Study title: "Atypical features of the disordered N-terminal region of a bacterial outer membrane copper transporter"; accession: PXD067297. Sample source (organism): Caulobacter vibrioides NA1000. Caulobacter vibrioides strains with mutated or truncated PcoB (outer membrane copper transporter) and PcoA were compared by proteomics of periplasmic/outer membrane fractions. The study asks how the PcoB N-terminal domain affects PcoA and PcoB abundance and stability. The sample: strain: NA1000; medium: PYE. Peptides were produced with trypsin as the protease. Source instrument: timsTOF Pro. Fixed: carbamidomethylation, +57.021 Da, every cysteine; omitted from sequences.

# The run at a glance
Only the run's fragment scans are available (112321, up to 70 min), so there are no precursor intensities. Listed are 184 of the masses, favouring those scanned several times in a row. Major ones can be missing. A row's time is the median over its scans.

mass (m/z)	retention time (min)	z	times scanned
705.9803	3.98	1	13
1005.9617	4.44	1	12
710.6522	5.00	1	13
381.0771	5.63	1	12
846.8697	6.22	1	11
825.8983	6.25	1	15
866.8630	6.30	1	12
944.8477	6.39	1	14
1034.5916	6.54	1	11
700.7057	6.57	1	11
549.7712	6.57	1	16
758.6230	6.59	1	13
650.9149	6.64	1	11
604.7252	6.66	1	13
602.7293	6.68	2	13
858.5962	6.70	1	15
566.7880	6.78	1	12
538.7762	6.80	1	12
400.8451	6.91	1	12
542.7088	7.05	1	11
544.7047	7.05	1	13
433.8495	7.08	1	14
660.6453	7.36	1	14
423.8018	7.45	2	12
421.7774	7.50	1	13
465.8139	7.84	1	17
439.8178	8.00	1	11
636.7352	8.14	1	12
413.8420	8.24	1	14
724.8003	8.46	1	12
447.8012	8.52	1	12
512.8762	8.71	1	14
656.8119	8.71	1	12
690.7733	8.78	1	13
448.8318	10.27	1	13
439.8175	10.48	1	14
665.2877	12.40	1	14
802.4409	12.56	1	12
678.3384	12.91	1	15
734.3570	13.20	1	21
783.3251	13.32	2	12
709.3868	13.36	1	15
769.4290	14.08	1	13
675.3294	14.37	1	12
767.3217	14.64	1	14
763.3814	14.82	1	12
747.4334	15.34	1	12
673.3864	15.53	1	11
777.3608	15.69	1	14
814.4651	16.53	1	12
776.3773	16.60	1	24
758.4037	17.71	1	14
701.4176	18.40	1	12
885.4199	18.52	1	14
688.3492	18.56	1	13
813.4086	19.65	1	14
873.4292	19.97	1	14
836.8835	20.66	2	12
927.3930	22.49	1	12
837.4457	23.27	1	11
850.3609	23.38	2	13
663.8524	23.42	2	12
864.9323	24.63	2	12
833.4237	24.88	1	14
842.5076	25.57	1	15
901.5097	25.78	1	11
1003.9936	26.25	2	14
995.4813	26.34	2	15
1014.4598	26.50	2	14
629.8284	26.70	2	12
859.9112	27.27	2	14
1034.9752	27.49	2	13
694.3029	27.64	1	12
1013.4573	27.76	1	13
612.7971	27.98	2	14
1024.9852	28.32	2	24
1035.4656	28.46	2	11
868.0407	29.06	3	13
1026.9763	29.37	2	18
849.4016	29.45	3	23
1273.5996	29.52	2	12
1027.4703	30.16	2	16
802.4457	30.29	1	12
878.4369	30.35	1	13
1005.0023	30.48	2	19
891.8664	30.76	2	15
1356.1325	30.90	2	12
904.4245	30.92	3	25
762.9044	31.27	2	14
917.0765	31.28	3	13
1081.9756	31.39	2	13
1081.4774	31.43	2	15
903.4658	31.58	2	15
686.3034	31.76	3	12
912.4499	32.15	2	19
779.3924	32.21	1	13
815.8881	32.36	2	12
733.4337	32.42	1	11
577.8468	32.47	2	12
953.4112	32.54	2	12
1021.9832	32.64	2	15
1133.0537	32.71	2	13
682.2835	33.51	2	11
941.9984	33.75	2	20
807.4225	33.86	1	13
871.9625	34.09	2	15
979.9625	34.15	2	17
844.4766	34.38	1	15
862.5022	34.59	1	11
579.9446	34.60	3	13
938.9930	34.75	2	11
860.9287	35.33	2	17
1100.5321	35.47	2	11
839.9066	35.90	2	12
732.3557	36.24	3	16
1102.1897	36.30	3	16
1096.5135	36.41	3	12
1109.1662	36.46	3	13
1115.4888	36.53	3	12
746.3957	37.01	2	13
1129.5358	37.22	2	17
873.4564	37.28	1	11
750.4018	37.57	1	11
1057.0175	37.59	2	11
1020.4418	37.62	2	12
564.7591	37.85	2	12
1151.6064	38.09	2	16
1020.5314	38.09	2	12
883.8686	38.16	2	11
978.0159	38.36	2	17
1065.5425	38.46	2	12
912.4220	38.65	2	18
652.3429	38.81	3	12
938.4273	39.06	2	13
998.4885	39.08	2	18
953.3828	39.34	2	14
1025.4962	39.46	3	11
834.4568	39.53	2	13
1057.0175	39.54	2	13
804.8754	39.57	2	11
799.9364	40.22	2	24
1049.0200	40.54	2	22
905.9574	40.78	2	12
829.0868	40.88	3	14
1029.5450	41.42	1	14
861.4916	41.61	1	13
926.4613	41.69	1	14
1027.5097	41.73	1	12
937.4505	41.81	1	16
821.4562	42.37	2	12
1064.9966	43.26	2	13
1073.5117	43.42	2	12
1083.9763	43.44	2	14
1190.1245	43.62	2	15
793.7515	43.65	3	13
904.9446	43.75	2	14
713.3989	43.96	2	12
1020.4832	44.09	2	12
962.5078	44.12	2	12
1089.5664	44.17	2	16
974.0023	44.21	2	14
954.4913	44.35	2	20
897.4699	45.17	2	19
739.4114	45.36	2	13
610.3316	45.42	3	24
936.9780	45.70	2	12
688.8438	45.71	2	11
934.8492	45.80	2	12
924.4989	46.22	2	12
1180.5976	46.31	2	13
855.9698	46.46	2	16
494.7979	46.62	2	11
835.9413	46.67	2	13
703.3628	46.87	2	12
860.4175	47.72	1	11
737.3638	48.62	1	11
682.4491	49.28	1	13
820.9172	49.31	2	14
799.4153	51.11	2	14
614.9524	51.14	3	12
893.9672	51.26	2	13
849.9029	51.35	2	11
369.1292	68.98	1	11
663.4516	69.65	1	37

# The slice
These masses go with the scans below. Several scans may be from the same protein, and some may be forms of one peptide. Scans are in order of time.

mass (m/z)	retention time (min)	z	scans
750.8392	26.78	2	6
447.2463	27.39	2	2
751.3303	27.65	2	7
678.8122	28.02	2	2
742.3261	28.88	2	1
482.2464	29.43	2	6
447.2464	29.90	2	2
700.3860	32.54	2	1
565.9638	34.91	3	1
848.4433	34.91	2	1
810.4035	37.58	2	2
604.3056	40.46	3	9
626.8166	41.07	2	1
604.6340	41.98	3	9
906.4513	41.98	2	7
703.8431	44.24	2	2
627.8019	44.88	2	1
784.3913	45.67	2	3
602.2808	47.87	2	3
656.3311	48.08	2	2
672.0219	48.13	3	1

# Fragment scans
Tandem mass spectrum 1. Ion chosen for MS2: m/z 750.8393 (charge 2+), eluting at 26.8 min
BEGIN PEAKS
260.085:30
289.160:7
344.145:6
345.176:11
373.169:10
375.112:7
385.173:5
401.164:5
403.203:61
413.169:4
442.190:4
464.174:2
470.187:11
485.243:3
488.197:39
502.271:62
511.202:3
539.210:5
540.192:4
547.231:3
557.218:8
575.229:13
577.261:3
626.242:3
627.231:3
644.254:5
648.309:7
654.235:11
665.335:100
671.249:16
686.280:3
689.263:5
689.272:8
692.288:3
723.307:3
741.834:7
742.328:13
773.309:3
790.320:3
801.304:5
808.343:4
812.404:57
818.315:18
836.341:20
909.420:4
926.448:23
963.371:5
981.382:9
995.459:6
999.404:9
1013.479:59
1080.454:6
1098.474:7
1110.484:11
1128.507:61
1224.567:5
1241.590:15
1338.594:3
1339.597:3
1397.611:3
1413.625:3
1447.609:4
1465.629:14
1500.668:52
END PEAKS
Fragment annotation:
| m/z | ion |
|---|---|
| 289.160 | y2 +NR |
| 403.203 | y3 +N |
| 502.271 | y4 +V |
| 665.335 | y5 +Y |
| 812.404 | y6 +F |
| 926.448 | y7 +N |
| 1013.479 | y8 +S |
| 1128.507 | y9 +D |
| 1241.590 | y10 +L |
| 1413.625 | y12 +GD |
| 260.085 | b3 +SGD |
| 373.169 | b4 +L |
| 488.197 | b5 +D |
| 575.229 | b6 +S |
| 689.272 | b7 +N |
| 836.341 | b8 +F |
| 999.404 | b9 +Y |
| 1098.474 | b10 +V |
| 485.243 | y4-NH3 |
| 648.309 | y5-NH3 |
| 909.420 | y7-NH3 |
| 995.459 | y8-H2O |
| 1110.484 | y9-H2O |
| 1224.567 | y10-NH3 |
| 1338.594 | y11-H2O |
| 1339.597 | y11-NH3 |
| 470.187 | b5-H2O |
| 557.218 | b6-H2O |
| 1080.454 | b10-H2O |
| 345.176 | a4 |
| 547.231 | a6 |
| 808.343 | a8 |
| 741.834 | precursor-H2O^2 |
| 742.328 | precursor-NH3^2 |
| 1500.668 | precursor |
| 344.145 | int(DLD) |
| 401.164 | int(GDLD) |
| 464.174 | int(DSNF) |
Peptide call: SGDLDSNFYVNNR, 99%
Source protein: TonB dependent receptor (CCNA_03615, A0A0H3CDK2)

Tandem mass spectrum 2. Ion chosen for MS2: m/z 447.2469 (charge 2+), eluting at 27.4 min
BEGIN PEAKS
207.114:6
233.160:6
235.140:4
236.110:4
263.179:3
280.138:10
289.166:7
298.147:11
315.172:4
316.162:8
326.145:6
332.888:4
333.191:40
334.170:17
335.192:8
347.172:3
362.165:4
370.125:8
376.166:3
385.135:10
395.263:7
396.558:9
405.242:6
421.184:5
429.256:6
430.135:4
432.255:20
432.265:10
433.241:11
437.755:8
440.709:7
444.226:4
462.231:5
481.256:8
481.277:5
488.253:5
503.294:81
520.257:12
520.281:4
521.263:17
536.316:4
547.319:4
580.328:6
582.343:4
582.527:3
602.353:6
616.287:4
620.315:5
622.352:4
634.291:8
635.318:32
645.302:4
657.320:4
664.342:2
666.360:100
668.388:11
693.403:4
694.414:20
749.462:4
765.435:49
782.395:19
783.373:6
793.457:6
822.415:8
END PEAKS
Fragment annotation:
| m/z | ion |
|---|---|
| 333.191 | y2 +WK |
| 432.265 | y3 +V |
| 503.294 | y4 +A |
| 666.360 | y5 +Y |
| 765.435 | y6 +V |
| 462.231 | b5 |
| 316.162 | y2-NH3 |
| 444.226 | b5-H2O |
| 433.241 | int(VYAV) |
| 520.257 | int(YAVW) |
Peptide call: GAVYAVWK, 99%
Source protein: TonB dependent receptor (CCNA_03615, A0A0H3CDK2)

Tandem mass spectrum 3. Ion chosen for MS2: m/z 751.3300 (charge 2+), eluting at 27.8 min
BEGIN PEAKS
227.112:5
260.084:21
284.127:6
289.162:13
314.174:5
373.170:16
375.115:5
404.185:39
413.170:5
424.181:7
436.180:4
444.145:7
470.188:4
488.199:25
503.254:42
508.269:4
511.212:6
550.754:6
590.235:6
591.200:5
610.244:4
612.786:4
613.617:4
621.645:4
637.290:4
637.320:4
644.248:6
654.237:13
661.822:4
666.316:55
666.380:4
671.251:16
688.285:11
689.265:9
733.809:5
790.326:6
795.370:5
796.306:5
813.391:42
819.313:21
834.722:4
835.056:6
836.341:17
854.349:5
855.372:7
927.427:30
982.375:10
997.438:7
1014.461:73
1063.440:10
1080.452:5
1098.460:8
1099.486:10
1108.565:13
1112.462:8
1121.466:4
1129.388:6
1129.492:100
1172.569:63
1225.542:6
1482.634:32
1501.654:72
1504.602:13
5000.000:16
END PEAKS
Against scan 1, this peptide measures about 0.98 Da heavier. The peaks in common include scan 1's b3, b4, b5, b7, b8, b10 and y2. Shifted by that mass: that scan's y3 to 404.185, y4 to 503.254, y5 to 666.316, y6 to 813.391, y7 to 927.427.
Fragment annotation:
| m/z | ion |
|---|---|
| 289.162 | y2 +NR |
| 404.185 | y3 +N(deam) |
| 503.254 | y4 +V |
| 666.316 | y5 +Y |
| 813.391 | y6 +F |
| 927.427 | y7 +N |
| 1014.461 | y8 +S |
| 1129.492 | y9 +D |
| 260.084 | b3 +SGD |
| 373.170 | b4 +L |
| 488.199 | b5 +D |
| 689.265 | b7 +SN |
| 836.341 | b8 +F |
| 1098.460 | b10 +YV |
| 997.438 | y8-NH3 |
| 1112.462 | y9-NH3 |
| 1225.542 | y10-NH3 |
| 612.786 | y10-H2O^2 |
| 470.188 | b5-H2O |
| 671.251 | b7-H2O |
| 819.313 | b8-NH3 |
| 982.375 | b9-NH3 |
| 1080.452 | b10-H2O |
| 1501.654 | precursor |
Peptide call: SGDLDSNFYVN(deam)NR, 90% / SGDLDSNFYVNN(deam)R, 5%
Same sequence; the site is what is uncertain.
Source protein: TonB dependent receptor (CCNA_03615, A0A0H3CDK2)

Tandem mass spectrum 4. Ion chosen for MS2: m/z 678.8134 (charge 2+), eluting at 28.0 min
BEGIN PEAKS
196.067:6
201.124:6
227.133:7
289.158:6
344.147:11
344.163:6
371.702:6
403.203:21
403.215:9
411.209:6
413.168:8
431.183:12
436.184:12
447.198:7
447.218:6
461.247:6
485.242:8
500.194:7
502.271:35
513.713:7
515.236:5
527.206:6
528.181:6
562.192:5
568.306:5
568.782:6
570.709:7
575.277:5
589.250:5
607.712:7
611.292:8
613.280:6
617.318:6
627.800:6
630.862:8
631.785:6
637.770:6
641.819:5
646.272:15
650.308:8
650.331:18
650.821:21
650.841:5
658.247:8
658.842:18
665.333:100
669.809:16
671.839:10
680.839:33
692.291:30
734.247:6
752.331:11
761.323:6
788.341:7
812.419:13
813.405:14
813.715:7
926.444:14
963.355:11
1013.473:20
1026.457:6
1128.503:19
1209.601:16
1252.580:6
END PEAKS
Against scan 1, the neutral mass is about 144.05 Da lighter. Recurring here: scan 1's y2, y3, y4, y5, y6, y7, y8 and y9. Moved by the same mass: scan 1's b5 to 344.147 (b3 here), b6 to 431.183 (b4 here), b8 to 692.291 (b6 here).
Fragment annotation:
| m/z | ion |
|---|---|
| 289.158 | y2 +NR |
| 403.203 | y3 +N |
| 502.271 | y4 +V |
| 665.333 | y5 +Y |
| 812.419 | y6 +F |
| 926.444 | y7 +N |
| 1013.473 | y8 +S |
| 1128.503 | y9 +D |
| 344.147 | b3 +DLD |
| 431.183 | b4 +S |
| 692.291 | b6 +NF |
| 485.242 | y4-NH3 |
| 413.168 | b4-H2O |
| 527.206 | b5-H2O |
| 201.124 | a2 |
| 669.809 | precursor-H2O^2 |
Peptide call: DLDSNFYVNNR, 99%
Source protein: TonB dependent receptor (CCNA_03615, A0A0H3CDK2)

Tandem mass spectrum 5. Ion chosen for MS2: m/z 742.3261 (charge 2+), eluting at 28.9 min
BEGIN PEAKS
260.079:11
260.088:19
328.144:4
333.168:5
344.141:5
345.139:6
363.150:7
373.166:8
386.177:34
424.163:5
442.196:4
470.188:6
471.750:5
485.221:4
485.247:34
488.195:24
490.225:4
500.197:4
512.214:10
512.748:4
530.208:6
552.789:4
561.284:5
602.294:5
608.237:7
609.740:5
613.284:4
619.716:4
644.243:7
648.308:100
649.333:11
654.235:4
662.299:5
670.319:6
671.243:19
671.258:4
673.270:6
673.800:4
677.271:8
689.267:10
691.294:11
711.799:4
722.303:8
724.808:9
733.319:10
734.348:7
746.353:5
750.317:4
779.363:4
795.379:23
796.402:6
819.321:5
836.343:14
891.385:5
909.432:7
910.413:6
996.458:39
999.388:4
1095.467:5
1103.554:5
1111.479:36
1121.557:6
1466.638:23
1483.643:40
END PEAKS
Fragment annotation:
| m/z | ion |
|---|---|
| 386.177 | y3 +NN(-nh3)R |
| 485.247 | y4 +V |
| 648.308 | y5 +Y |
| 795.379 | y6 +F |
| 909.432 | y7 +N |
| 996.458 | y8 +S |
| 1111.479 | y9 +D |
| 260.088 | b3 +SGD |
| 373.166 | b4 +L |
| 488.195 | b5 +D |
| 689.267 | b7 +SN |
| 836.343 | b8 +F |
| 490.225 | y8-NH3^2 |
| 470.188 | b5-H2O |
| 671.258 | b7-H2O |
| 819.321 | b8-NH3 |
| 733.319 | precursor-H2O^2 |
| 1483.643 | precursor |
| 512.214 | int(SNFY) |
Peptide call: SGDLDSNFYVNN(-nh3)R, 35% / SGDLDSNFYVN(-nh3)NR, 35%
Same sequence; the site is what is uncertain.
Source protein: TonB dependent receptor (CCNA_03615, A0A0H3CDK2), if the peptide is right

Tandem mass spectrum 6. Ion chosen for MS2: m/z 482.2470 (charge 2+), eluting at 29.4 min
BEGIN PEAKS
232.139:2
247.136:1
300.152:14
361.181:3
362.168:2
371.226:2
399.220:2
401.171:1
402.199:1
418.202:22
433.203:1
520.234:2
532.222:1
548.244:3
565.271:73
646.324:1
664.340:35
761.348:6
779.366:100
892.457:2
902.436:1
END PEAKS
Fragment annotation:
| m/z | ion |
|---|---|
| 232.139 | y2 +GR |
| 361.181 | y3 +E |
| 418.202 | y4 +G |
| 565.271 | y5 +F |
| 664.340 | y6 +V |
| 779.366 | y7 +D |
| 892.457 | y8 +I |
| 300.152 | b3 +AID |
| 399.220 | b4 +V |
| 401.171 | y4-NH3 |
| 548.244 | y5-NH3 |
| 646.324 | y6-H2O |
| 761.348 | y7-H2O |
| 371.226 | a4 |
| 362.168 | int(DVF) |
| 433.203 | int(VFGE) |
Peptide call: AIDVFGEGR, 99%
Source protein: TonB dependent receptor (CCNA_03615, A0A0H3CDK2)

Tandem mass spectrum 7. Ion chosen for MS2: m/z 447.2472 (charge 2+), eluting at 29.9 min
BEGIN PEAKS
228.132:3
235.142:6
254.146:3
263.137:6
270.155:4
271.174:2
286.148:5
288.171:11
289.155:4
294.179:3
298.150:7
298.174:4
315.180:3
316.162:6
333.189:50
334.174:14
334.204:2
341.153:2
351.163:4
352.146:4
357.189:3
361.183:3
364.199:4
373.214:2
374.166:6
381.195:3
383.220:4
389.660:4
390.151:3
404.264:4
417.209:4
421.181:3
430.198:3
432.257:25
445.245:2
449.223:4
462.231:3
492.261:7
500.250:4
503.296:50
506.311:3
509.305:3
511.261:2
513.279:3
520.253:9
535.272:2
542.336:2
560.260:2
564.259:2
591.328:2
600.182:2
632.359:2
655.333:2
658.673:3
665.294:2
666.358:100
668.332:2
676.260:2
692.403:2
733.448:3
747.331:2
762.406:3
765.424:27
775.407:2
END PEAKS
Same precursor as scan 2, but 3 min later. The peaks in common include scan 2's b5, y2, y3, y4, y5 and y6.
Fragment annotation:
| m/z | ion |
|---|---|
| 333.189 | y2 +WK |
| 432.257 | y3 +V |
| 503.296 | y4 +A |
| 666.358 | y5 +Y |
| 765.424 | y6 +V |
| 383.220 | y6^2 |
| 228.132 | b3 +GAV |
| 462.231 | b5 +YA |
| 315.180 | y2-H2O |
| 316.162 | y2-NH3 |
| 235.142 | int(VY-CO) |
| 263.137 | int(VY) |
| 334.174 | int(AVY) |
| 357.189 | int(AVW) |
| 520.253 | int(YAVW) |
Peptide call: GAVYAVWK, 99%
Source protein: TonB dependent receptor (CCNA_03615, A0A0H3CDK2)

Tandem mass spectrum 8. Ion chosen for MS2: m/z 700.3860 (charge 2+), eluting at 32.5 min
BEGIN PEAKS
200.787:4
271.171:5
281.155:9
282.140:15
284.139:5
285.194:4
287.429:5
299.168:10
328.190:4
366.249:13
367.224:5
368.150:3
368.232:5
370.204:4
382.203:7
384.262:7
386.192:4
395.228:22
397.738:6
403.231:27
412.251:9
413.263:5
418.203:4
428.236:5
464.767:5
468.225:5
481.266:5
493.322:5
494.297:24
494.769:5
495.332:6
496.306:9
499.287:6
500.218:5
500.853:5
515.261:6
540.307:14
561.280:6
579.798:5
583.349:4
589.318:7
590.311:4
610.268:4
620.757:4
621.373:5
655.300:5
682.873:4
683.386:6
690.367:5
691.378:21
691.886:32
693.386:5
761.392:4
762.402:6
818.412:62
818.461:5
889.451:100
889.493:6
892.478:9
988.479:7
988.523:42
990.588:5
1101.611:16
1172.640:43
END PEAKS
Fragment annotation:
| m/z | ion |
|---|---|
| 403.231 | y4 |
| 589.318 | y5 +W |
| 690.367 | y6 +T |
| 761.392 | y7 +A |
| 818.412 | y8 +G |
| 889.451 | y9 +A |
| 988.523 | y10 +V |
| 494.769 | y10^2 |
| 1101.611 | y11 +I |
| 1172.640 | y12 +A |
| 299.168 | b3 +QVA |
| 412.251 | b4 +I |
| 282.140 | b3-NH3 |
| 395.228 | b4-NH3 |
| 493.322 | b5-H2O |
| 494.297 | b5-NH3 |
| 621.373 | b7-H2O |
| 693.386 | b8-NH3 |
| 384.262 | a4 |
| 691.378 | precursor-H2O^2 |
| 691.886 | precursor-NH3^2 |
Peptide call: QVAIVAGATWGQAK, 99%
Source protein: TonB dependent receptor (CCNA_03615, A0A0H3CDK2)

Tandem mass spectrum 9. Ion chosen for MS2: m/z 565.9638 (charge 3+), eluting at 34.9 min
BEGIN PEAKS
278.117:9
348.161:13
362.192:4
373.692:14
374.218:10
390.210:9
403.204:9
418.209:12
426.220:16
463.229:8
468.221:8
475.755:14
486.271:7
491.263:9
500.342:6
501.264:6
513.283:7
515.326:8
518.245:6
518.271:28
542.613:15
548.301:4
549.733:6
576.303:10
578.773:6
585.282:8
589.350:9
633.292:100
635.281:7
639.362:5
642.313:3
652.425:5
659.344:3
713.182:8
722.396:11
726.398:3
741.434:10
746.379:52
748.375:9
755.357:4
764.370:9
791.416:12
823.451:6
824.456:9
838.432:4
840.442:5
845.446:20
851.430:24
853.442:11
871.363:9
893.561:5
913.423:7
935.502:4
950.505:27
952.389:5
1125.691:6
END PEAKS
Fragment annotation:
| m/z | ion |
|---|---|
| 390.210 | y3 +QSR |
| 518.271 | y4 +Q |
| 633.292 | y5 +D |
| 746.379 | y6 +I |
| 373.692 | y6^2 |
| 845.446 | y7 +V |
| 463.229 | b4 |
| 576.303 | b5 +I |
| 362.192 | b6^2 +F |
| 851.430 | b7 +Q |
| 426.220 | b7^2 |
| 950.505 | b8 +V |
| 475.755 | b8^2 |
| 348.161 | b3-H2O |
| 486.271 | int(PIFQ) |
Peptide call: LDHPIFQVIDQQSR, 99%
Source protein: TonB dependent receptor (CCNA_03615, A0A0H3CDK2)

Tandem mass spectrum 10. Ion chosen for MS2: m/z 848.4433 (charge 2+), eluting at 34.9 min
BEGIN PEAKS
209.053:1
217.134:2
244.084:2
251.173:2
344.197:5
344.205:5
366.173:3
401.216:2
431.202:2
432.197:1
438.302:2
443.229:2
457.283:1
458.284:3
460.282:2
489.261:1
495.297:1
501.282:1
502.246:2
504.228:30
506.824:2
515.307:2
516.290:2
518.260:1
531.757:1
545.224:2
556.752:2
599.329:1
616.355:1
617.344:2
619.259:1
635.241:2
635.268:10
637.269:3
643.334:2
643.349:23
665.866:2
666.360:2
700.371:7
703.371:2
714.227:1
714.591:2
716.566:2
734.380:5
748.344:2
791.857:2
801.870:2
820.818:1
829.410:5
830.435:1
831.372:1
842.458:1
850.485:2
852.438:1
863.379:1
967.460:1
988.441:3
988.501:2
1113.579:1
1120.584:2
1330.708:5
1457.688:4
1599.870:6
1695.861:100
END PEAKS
Fragment annotation:
| m/z | ion |
|---|---|
| 518.260 | y4 |
| 1120.584 | y9 |
| 617.344 | y10^2 +I |
| 1330.708 | y11 +P |
| 665.866 | y11^2 |
| 734.380 | y12^2 +H |
| 366.173 | b3 +LDH |
Peptide call: LDHPIFQVIDQQSR, 45%
Source protein: TonB dependent receptor (CCNA_03615, A0A0H3CDK2), if the peptide is right

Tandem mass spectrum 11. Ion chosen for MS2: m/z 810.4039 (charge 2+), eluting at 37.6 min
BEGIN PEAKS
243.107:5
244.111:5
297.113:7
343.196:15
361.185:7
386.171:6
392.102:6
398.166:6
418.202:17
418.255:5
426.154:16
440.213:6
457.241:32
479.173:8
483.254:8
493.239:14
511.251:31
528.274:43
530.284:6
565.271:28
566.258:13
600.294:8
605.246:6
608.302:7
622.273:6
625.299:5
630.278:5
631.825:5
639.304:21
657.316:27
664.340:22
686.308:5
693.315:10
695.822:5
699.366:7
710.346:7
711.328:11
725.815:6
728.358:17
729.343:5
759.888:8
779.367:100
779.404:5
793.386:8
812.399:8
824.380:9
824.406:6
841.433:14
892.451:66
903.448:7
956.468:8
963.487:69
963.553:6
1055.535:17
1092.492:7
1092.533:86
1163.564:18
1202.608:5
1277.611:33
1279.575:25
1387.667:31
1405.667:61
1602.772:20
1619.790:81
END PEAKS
Compared with scan 6, the neutral mass is about 656.31 Da heavier. Recurring here: scan 6's y3, y4, y5, y6, y7 and y8. Moved by the same mass: scan 6's b3 to 956.468 (b9 here), b4 to 1055.535 (b10 here).
Fragment annotation:
| m/z | ion |
|---|---|
| 361.185 | y3 +EGR |
| 418.202 | y4 +G |
| 565.271 | y5 +F |
| 664.340 | y6 +V |
| 779.367 | y7 +D |
| 892.451 | y8 +I |
| 963.487 | y9 +A |
| 1092.533 | y10 +E |
| 1163.564 | y11 +A |
| 1277.611 | y12 +N |
| 639.304 | y12^2 |
| 1405.667 | y13 +Q |
| 759.888 | y14^2 +L |
| 343.196 | b3 +TLQ |
| 457.241 | b4 +N |
| 528.274 | b5 +A |
| 657.316 | b6 +E |
| 728.358 | b7 +A |
| 841.433 | b8 +I |
| 956.468 | b9 +D |
| 1055.535 | b10 +V |
| 1202.608 | b11 +F |
| 1387.667 | y13-H2O |
| 440.213 | b4-NH3 |
| 511.251 | b5-NH3 |
| 710.346 | b7-H2O |
| 711.328 | b7-NH3 |
| 824.406 | b8-NH3 |
| 1619.790 | precursor |
| 243.107 | int(QN) |
Peptide call: TLQNAEAIDVFGEGR, 99%
Source protein: TonB dependent receptor (CCNA_03615, A0A0H3CDK2)

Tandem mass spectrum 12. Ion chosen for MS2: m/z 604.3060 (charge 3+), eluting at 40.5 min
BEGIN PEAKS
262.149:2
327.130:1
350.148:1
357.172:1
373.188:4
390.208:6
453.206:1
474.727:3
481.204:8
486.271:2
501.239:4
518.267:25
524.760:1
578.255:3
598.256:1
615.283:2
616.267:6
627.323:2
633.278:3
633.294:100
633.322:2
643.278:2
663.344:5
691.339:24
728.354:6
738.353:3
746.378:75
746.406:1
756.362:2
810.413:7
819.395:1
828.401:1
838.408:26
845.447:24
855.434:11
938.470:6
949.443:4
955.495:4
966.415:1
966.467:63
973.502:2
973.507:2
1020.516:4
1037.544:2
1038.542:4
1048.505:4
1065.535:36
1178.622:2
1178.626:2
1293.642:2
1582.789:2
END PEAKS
Compared with scan 9, the neutral mass is about 115.03 Da heavier. The peaks in common include that scan's y3, y4, y5, y6 and y7. Shifted by that mass: that scan's b4 to 578.255 (b5 here), b5 to 691.339 (b6 here), b7 to 966.467 (b8 here), b8 to 1065.535 (b9 here).
Fragment annotation:
| m/z | ion |
|---|---|
| 262.149 | y2 +SR |
| 390.208 | y3 +Q |
| 518.267 | y4 +Q |
| 633.294 | y5 +D |
| 746.378 | y6 +I |
| 845.447 | y7 +V |
| 973.507 | y8 +Q |
| 1582.789 | y13 |
| 481.204 | b4 |
| 578.255 | b5 +P |
| 691.339 | b6 +I |
| 838.408 | b7 +F |
| 966.467 | b8 +Q |
| 1065.535 | b9 +V |
| 1178.622 | b10 +I |
| 1293.642 | b11 +D |
| 501.239 | y4-NH3 |
| 615.283 | y5-H2O |
| 616.267 | y5-NH3 |
| 955.495 | y8-H2O |
| 949.443 | b8-NH3 |
| 474.727 | b8-H2O^2 |
| 1048.505 | b9-NH3 |
| 524.760 | b9-NH3^2 |
| 453.206 | a4 |
| 663.344 | a6 |
| 810.413 | a7 |
| 938.470 | a8 |
| 1037.544 | a9 |
| 350.148 | int(DHP) |
| 486.271 | int(PIFQ) |
Peptide call: DLDHPIFQVIDQQSR, 99%
Source protein: TonB dependent receptor (CCNA_03615, A0A0H3CDK2)

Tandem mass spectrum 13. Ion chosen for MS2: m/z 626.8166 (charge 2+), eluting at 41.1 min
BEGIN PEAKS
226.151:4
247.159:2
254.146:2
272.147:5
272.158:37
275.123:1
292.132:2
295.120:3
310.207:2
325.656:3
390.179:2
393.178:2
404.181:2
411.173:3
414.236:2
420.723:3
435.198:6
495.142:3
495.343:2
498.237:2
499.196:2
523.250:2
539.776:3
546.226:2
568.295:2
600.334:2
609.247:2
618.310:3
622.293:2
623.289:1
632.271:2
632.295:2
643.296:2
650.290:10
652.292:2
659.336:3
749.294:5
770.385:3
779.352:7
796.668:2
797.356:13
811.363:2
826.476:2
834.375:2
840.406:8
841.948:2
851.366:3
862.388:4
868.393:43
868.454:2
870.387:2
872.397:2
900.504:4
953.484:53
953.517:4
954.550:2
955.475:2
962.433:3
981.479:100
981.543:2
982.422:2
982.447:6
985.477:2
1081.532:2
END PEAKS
Fragment annotation:
| m/z | ion |
|---|---|
| 272.158 | y3 +PGV |
| 435.198 | b3 +RDY |
| 650.290 | b5 +QS |
| 797.356 | b6 +F |
| 868.393 | b7 +A |
| 981.479 | b8 +I |
| 546.226 | b4-NH3 |
| 632.271 | b5-H2O |
| 779.352 | b6-H2O |
| 390.179 | b6-H2O^2 |
| 851.366 | b7-NH3 |
| 622.293 | a5 |
| 953.484 | a8 |
| 618.310 | precursor-NH3^2 |
Peptide call: RDYQSFAIPGV, 99%
Source protein: TonB dependent receptor (CCNA_03615, A0A0H3CDK2)

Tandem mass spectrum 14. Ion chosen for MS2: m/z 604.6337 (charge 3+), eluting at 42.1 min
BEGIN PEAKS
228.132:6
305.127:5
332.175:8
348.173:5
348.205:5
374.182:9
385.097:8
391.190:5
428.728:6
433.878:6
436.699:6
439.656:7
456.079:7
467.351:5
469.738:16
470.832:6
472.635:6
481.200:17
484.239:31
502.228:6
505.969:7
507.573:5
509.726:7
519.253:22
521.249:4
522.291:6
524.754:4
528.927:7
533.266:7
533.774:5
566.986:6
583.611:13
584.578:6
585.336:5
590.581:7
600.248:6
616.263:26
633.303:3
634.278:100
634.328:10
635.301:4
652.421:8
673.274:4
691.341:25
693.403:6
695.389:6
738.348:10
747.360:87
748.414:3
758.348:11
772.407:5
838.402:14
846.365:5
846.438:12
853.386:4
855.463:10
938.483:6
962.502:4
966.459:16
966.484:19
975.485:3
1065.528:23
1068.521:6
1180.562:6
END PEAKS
Compared with scan 12, this peptide measures about 0.98 Da heavier. Shared peaks include scan 12's b4, b6, b7, b8 and b9. Moved by the same mass: that scan's y3 to 391.190, y4 to 519.253, y5 to 634.278, y6 to 747.360, y7 to 846.438.
Fragment annotation:
| m/z | ion |
|---|---|
| 391.190 | y3 +Q(deam)SR |
| 519.253 | y4 +Q |
| 634.278 | y5 +D |
| 747.360 | y6 +I |
| 374.182 | y6^2 |
| 846.438 | y7 +V |
| 481.200 | b4 |
| 691.341 | b6 +PI |
| 838.402 | b7 +F |
| 966.459 | b8 +Q |
| 1065.528 | b9 +V |
| 533.266 | b9^2 |
| 502.228 | y4-NH3 |
| 616.263 | y5-H2O |
| 524.754 | b9-NH3^2 |
| 228.132 | int(QV) |
| 585.336 | int(PIFQV) |
Peptide call: DLDHPIFQVIDQQ(deam)SR, 90% / DLDHPIFQVIDQ(deam)QSR, 5%
Same sequence; the site is what is uncertain.
Source protein: TonB dependent receptor (CCNA_03615, A0A0H3CDK2)

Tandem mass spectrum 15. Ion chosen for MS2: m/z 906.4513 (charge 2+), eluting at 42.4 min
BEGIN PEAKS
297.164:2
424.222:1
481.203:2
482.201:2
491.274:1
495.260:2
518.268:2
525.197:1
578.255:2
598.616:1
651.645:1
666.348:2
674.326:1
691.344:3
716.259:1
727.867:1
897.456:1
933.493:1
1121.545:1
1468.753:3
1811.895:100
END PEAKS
Against scan 12, the neutral mass is about 0.99 Da heavier. Shared peaks include that scan's b4, b5, b6 and y4.
Fragment annotation:
| m/z | ion |
|---|---|
| 518.268 | y4 |
| 1121.545 | y9 |
| 666.348 | y11^2 +PI |
| 1468.753 | y12 +H |
| 481.203 | b4 |
| 578.255 | b5 +P |
| 691.344 | b6 +I |
| 1811.895 | precursor |
Peptide call: DLDHPIFQ(deam)VIDQQSR, 75%
Source protein: TonB dependent receptor (CCNA_03615, A0A0H3CDK2), if the peptide is right

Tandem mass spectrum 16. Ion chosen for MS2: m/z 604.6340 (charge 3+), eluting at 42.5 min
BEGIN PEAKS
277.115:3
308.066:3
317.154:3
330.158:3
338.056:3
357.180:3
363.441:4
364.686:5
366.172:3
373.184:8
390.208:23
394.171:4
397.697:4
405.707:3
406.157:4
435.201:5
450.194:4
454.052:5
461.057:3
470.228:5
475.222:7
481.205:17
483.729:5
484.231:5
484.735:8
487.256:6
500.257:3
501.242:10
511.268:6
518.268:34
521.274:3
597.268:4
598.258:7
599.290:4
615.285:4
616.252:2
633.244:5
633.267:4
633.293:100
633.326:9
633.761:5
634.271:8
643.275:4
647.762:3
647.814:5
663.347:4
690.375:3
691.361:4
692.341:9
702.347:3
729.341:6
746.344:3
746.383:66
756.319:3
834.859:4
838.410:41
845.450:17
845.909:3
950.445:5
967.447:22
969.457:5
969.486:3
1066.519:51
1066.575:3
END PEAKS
Relative to scan 12, the neutral mass is about 0.98 Da heavier. Shared peaks include that scan's b4, b7, y3, y4, y5, y6 and y7. Shifted by that mass: scan 12's b8 to 967.447, b9 to 1066.519.
Fragment annotation:
| m/z | ion |
|---|---|
| 390.208 | y3 +QSR |
| 518.268 | y4 +Q |
| 633.293 | y5 +D |
| 317.154 | y5^2 |
| 746.383 | y6 +I |
| 845.450 | y7 +V |
| 481.205 | b4 |
| 838.410 | b7 +PIF |
| 967.447 | b8 +Q(deam) |
| 484.231 | b8^2 |
| 1066.519 | b9 +V |
| 647.814 | b11^2 +ID |
| 373.184 | y3-NH3 |
| 500.257 | y4-H2O |
| 501.242 | y4-NH3 |
| 615.285 | y5-H2O |
| 729.341 | y6-NH3 |
| 364.686 | y6-H2O^2 |
| 475.222 | b8-H2O^2 |
| 487.256 | int(PIFQ(deam)) |
Peptide call: DLDHPIFQ(deam)VIDQQSR, 98%
Source protein: TonB dependent receptor (CCNA_03615, A0A0H3CDK2)

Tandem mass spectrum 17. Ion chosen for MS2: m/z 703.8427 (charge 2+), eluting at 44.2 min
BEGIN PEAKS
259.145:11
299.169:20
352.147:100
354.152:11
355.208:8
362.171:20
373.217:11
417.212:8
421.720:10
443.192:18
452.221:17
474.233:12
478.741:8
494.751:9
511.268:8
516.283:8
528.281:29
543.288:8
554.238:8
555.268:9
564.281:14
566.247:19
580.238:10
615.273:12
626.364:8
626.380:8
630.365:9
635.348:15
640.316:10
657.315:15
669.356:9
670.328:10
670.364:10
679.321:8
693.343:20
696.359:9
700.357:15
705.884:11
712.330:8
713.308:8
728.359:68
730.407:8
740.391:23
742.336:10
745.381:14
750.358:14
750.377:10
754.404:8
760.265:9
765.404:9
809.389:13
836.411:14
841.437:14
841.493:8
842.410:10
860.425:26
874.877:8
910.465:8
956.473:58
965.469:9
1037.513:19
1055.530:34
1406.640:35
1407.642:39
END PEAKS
Compared with scan 11, this peptide measures about 213.12 Da lighter. Shared peaks include scan 11's b5, b6, b7, b8, b9 and b10. Shifted by that mass: that scan's y5 to 352.147 (y3 here), y7 to 566.247 (y5 here), y8 to 679.321 (y6 here), y9 to 750.358 (y7 here).
Fragment annotation:
| m/z | ion |
|---|---|
| 352.147 | y3 +FGE |
| 566.247 | y5 +DV |
| 679.321 | y6 +I |
| 750.358 | y7 +A |
| 528.281 | b5 |
| 657.315 | b6 +E |
| 728.359 | b7 +A |
| 841.437 | b8 +I |
| 956.473 | b9 +D |
| 1055.530 | b10 +V |
| 1037.513 | b10-H2O |
| 700.357 | a7 |
| 362.171 | int(DVF) |
Peptide call: TLQNAEAIDVFGE, 99%
Source protein: TonB dependent receptor (CCNA_03615, A0A0H3CDK2)

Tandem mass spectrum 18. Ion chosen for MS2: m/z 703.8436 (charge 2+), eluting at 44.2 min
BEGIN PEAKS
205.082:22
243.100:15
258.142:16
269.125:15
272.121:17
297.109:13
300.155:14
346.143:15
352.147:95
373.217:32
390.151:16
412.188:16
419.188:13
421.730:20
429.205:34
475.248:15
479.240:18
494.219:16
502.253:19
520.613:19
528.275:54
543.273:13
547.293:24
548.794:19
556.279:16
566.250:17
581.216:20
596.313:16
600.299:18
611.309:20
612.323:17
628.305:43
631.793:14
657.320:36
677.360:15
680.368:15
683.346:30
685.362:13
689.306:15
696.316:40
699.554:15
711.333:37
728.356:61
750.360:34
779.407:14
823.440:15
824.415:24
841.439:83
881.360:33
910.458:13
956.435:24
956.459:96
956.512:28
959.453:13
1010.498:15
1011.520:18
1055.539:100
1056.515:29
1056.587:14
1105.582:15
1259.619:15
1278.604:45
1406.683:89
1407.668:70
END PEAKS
The same precursor as scan 17 and at about the same time. Recurring here: that scan's b6, b7, b8, b9, b10, y3, y5 and y7.
Fragment annotation:
| m/z | ion |
|---|---|
| 205.082 | y2 +GE |
| 352.147 | y3 +F |
| 566.250 | y5 +DV |
| 750.360 | y7 +AI |
| 528.275 | b5 |
| 657.320 | b6 +E |
| 728.356 | b7 +A |
| 841.439 | b8 +I |
| 956.459 | b9 +D |
| 1055.539 | b10 +V |
| 1259.619 | b12 +FG |
| 711.333 | b7-NH3 |
| 823.440 | b8-H2O |
| 824.415 | b8-NH3 |
| 1406.683 | precursor |
| 272.121 | int(AEA) |
| 300.155 | int(AID) |
Peptide call: TLQNAEAIDVFGE, 99%
Source protein: TonB dependent receptor (CCNA_03615, A0A0H3CDK2)

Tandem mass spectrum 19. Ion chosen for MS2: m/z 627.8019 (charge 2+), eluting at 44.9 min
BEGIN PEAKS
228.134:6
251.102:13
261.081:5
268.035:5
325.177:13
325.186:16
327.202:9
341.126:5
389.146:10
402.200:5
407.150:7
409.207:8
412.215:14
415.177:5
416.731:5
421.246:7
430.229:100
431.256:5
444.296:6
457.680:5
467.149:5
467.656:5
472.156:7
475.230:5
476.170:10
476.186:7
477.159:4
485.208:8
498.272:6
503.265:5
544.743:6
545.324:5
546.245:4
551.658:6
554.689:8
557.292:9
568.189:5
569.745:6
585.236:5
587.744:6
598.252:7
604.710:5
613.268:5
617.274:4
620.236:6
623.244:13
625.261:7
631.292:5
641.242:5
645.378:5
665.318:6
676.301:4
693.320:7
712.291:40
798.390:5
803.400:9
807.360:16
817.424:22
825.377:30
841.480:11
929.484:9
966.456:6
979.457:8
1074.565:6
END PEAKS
Fragment annotation:
| m/z | ion |
|---|---|
| 430.229 | y5 |
| 407.150 | b3 +DYQ |
| 712.291 | b6 +SFA |
| 825.377 | b7 +I |
| 979.457 | b9 +PG |
| 412.215 | y5-H2O |
| 389.146 | b3-H2O |
| 476.170 | b4-H2O |
| 477.159 | b4-NH3 |
| 623.244 | b5-H2O |
| 807.360 | b7-H2O |
| 251.102 | a2 |
| 228.134 | int(GVA) |
| 325.186 | int(PGVA) |
Peptide call: DYQSFAIPGVAS, 80%
Source protein: TonB dependent receptor (CCNA_03615, A0A0H3CDK2), if the peptide is right

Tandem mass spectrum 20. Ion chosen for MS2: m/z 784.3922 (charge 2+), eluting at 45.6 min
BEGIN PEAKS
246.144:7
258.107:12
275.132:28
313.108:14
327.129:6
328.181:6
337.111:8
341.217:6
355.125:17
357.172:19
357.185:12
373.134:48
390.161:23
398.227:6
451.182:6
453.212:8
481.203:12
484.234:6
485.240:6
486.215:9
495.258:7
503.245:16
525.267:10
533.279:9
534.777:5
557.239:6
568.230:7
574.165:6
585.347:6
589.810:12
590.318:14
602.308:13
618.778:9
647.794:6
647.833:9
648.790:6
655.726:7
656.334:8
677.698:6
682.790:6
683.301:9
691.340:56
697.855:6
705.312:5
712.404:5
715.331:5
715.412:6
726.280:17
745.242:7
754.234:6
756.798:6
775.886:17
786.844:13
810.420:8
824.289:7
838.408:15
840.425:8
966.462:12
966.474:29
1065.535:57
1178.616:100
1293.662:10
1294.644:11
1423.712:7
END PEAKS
Against scan 12, this peptide measures about 243.13 Da lighter. The peaks in common include that scan's b4, b6, b7, b8, b9 and b10. Moved by the same mass: that scan's y4 to 275.132 (y2 here), y5 to 390.161 (y3 here), y6 to 503.245 (y4 here), y7 to 602.308 (y5 here).
Fragment annotation:
| m/z | ion |
|---|---|
| 275.132 | y2 +QQ |
| 390.161 | y3 +D |
| 503.245 | y4 +I |
| 602.308 | y5 +V |
| 481.203 | b4 |
| 691.340 | b6 +PI |
| 838.408 | b7 +F |
| 966.474 | b8 +Q |
| 1065.535 | b9 +V |
| 1178.616 | b10 +I |
| 589.810 | b10^2 |
| 258.107 | y2-NH3 |
| 373.134 | y3-NH3 |
| 485.240 | y4-H2O |
| 486.215 | y4-NH3 |
| 453.212 | a4 |
| 775.886 | precursor-NH3^2 |
| 341.217 | int(QVI) |
Peptide call: DLDHPIFQVIDQQ, 99%
Source protein: TonB dependent receptor (CCNA_03615, A0A0H3CDK2)

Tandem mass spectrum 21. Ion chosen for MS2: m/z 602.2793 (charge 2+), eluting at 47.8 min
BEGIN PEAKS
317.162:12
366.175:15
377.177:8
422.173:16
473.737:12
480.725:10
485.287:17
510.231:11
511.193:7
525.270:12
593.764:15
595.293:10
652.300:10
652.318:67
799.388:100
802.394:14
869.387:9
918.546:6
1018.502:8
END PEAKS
Fragment annotation:
| m/z | ion |
|---|---|
| 595.293 | y4 |
| 652.318 | y5 +G |
| 799.388 | y6 +F |
| 473.737 | y7^2 +F |
| 593.764 | precursor-NH3^2 |
Peptide call: ADAFFGAWYR, 90%
Source protein: TonB dependent receptor (CCNA_03615, A0A0H3CDK2)

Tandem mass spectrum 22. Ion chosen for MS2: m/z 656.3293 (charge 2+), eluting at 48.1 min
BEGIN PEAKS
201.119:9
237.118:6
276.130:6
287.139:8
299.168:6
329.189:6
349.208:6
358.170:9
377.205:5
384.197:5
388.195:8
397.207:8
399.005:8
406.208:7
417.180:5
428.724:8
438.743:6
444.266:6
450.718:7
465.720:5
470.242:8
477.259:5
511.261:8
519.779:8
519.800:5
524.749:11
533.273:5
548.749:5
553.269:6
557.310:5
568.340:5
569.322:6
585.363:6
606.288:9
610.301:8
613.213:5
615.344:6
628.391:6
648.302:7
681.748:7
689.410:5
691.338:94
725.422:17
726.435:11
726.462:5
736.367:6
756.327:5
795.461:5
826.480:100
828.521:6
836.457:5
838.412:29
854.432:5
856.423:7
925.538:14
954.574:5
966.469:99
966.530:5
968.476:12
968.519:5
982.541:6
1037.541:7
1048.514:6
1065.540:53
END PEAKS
Compared with scan 20, the neutral mass is about 256.13 Da lighter. The peaks in common include that scan's b6, b7, b8 and b9.
Fragment annotation:
| m/z | ion |
|---|---|
| 968.519 | y8 |
| 691.338 | b6 |
| 838.412 | b7 +F |
| 966.469 | b8 +Q |
| 1065.540 | b9 +V |
| 533.273 | b9^2 |
| 1048.514 | b9-NH3 |
| 1037.541 | a9 |
Peptide call: DLDHPIFQVID, 98%
Source protein: TonB dependent receptor (CCNA_03615, A0A0H3CDK2)

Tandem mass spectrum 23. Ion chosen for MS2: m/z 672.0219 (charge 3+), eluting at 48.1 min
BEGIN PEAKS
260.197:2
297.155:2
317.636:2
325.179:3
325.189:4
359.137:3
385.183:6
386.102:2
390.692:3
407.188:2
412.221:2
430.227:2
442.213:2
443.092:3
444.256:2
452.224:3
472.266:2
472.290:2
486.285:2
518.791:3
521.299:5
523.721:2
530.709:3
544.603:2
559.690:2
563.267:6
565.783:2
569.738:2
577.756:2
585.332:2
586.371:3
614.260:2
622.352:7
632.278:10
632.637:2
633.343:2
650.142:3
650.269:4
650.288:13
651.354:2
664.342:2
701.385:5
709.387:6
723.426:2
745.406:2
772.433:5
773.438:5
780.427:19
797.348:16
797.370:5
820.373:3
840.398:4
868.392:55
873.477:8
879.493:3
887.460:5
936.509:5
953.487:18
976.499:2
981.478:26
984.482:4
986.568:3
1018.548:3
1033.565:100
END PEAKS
Relative to scan 13, the neutral mass is about 761.43 Da heavier. Shared peaks include scan 13's b5, b6, b7 and b8. Moved by the same mass: scan 13's y3 to 1033.565 (y10 here).
Fragment annotation:
| m/z | ion |
|---|---|
| 260.197 | y2 +LK |
| 521.299 | y4 +FN |
| 622.352 | y5 +T |
| 709.387 | y6 +S |
| 780.427 | y7 +A |
| 879.493 | y8 +V |
| 936.509 | y9 +G |
| 1033.565 | y10 +P |
| 650.288 | b5 |
| 797.348 | b6 +F |
| 868.392 | b7 +A |
| 981.478 | b8 +I |
| 632.278 | b5-H2O |
| 840.398 | a7 |
| 953.487 | a8 |
| 325.189 | int(PGVA) |
| 407.188 | int(ASTF) |
| 412.221 | int(PGVAS) |
Peptide call: RDYQSFAIPGVASTFNLK, 90%
Source protein: TonB dependent receptor (CCNA_03615, A0A0H3CDK2)

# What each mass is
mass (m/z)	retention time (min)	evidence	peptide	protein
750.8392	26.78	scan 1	SGDLDSNFYVNNR	TonB dependent receptor (A0A0H3CDK2)
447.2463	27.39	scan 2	GAVYAVWK	TonB dependent receptor (A0A0H3CDK2)
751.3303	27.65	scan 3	SGDLDSNFYVN(deam)NR (site uncertain)	TonB dependent receptor (A0A0H3CDK2)
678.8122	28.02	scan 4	DLDSNFYVNNR	TonB dependent receptor (A0A0H3CDK2)
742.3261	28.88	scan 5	SGDLDSNFYVNN(-nh3)R (only a guess)	TonB dependent receptor (A0A0H3CDK2), if the peptide is right
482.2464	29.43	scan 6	AIDVFGEGR	TonB dependent receptor (A0A0H3CDK2)
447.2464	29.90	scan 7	GAVYAVWK	TonB dependent receptor (A0A0H3CDK2)
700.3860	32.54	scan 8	QVAIVAGATWGQAK	TonB dependent receptor (A0A0H3CDK2)
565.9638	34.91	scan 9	LDHPIFQVIDQQSR	TonB dependent receptor (A0A0H3CDK2)
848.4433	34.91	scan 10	LDHPIFQVIDQQSR (only a guess)	TonB dependent receptor (A0A0H3CDK2), if the peptide is right
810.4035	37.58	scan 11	TLQNAEAIDVFGEGR	TonB dependent receptor (A0A0H3CDK2)
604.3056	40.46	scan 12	DLDHPIFQVIDQQSR	TonB dependent receptor (A0A0H3CDK2)
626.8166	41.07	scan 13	RDYQSFAIPGV	TonB dependent receptor (A0A0H3CDK2)
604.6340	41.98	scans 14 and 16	DLDHPIFQ(deam)VIDQQSR	TonB dependent receptor (A0A0H3CDK2)
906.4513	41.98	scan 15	DLDHPIFQ(deam)VIDQQSR (uncertain)	TonB dependent receptor (A0A0H3CDK2), if the peptide is right
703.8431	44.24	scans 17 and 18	TLQNAEAIDVFGE	TonB dependent receptor (A0A0H3CDK2)
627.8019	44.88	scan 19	DYQSFAIPGVAS (uncertain)	TonB dependent receptor (A0A0H3CDK2), if the peptide is right
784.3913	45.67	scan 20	DLDHPIFQVIDQQ	TonB dependent receptor (A0A0H3CDK2)
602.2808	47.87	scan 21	ADAFFGAWYR	TonB dependent receptor (A0A0H3CDK2)
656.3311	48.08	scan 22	DLDHPIFQVID	TonB dependent receptor (A0A0H3CDK2)
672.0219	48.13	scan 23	RDYQSFAIPGVASTFNLK	TonB dependent receptor (A0A0H3CDK2)

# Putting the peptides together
- Scans 1, 2, 3, 4, 6, 7, 8, 9, 11, 12, 13, 14, 16, 17, 18, 20, 21, 22 and 23: 14 peptides of TonB dependent receptor (CCNA_03615, A0A0H3CDK2). These scans cover residues 310-332, 351-373, 383-397 and 403-434 of its 686 residues. Scans 5, 10, 15 and 19 may belong here too.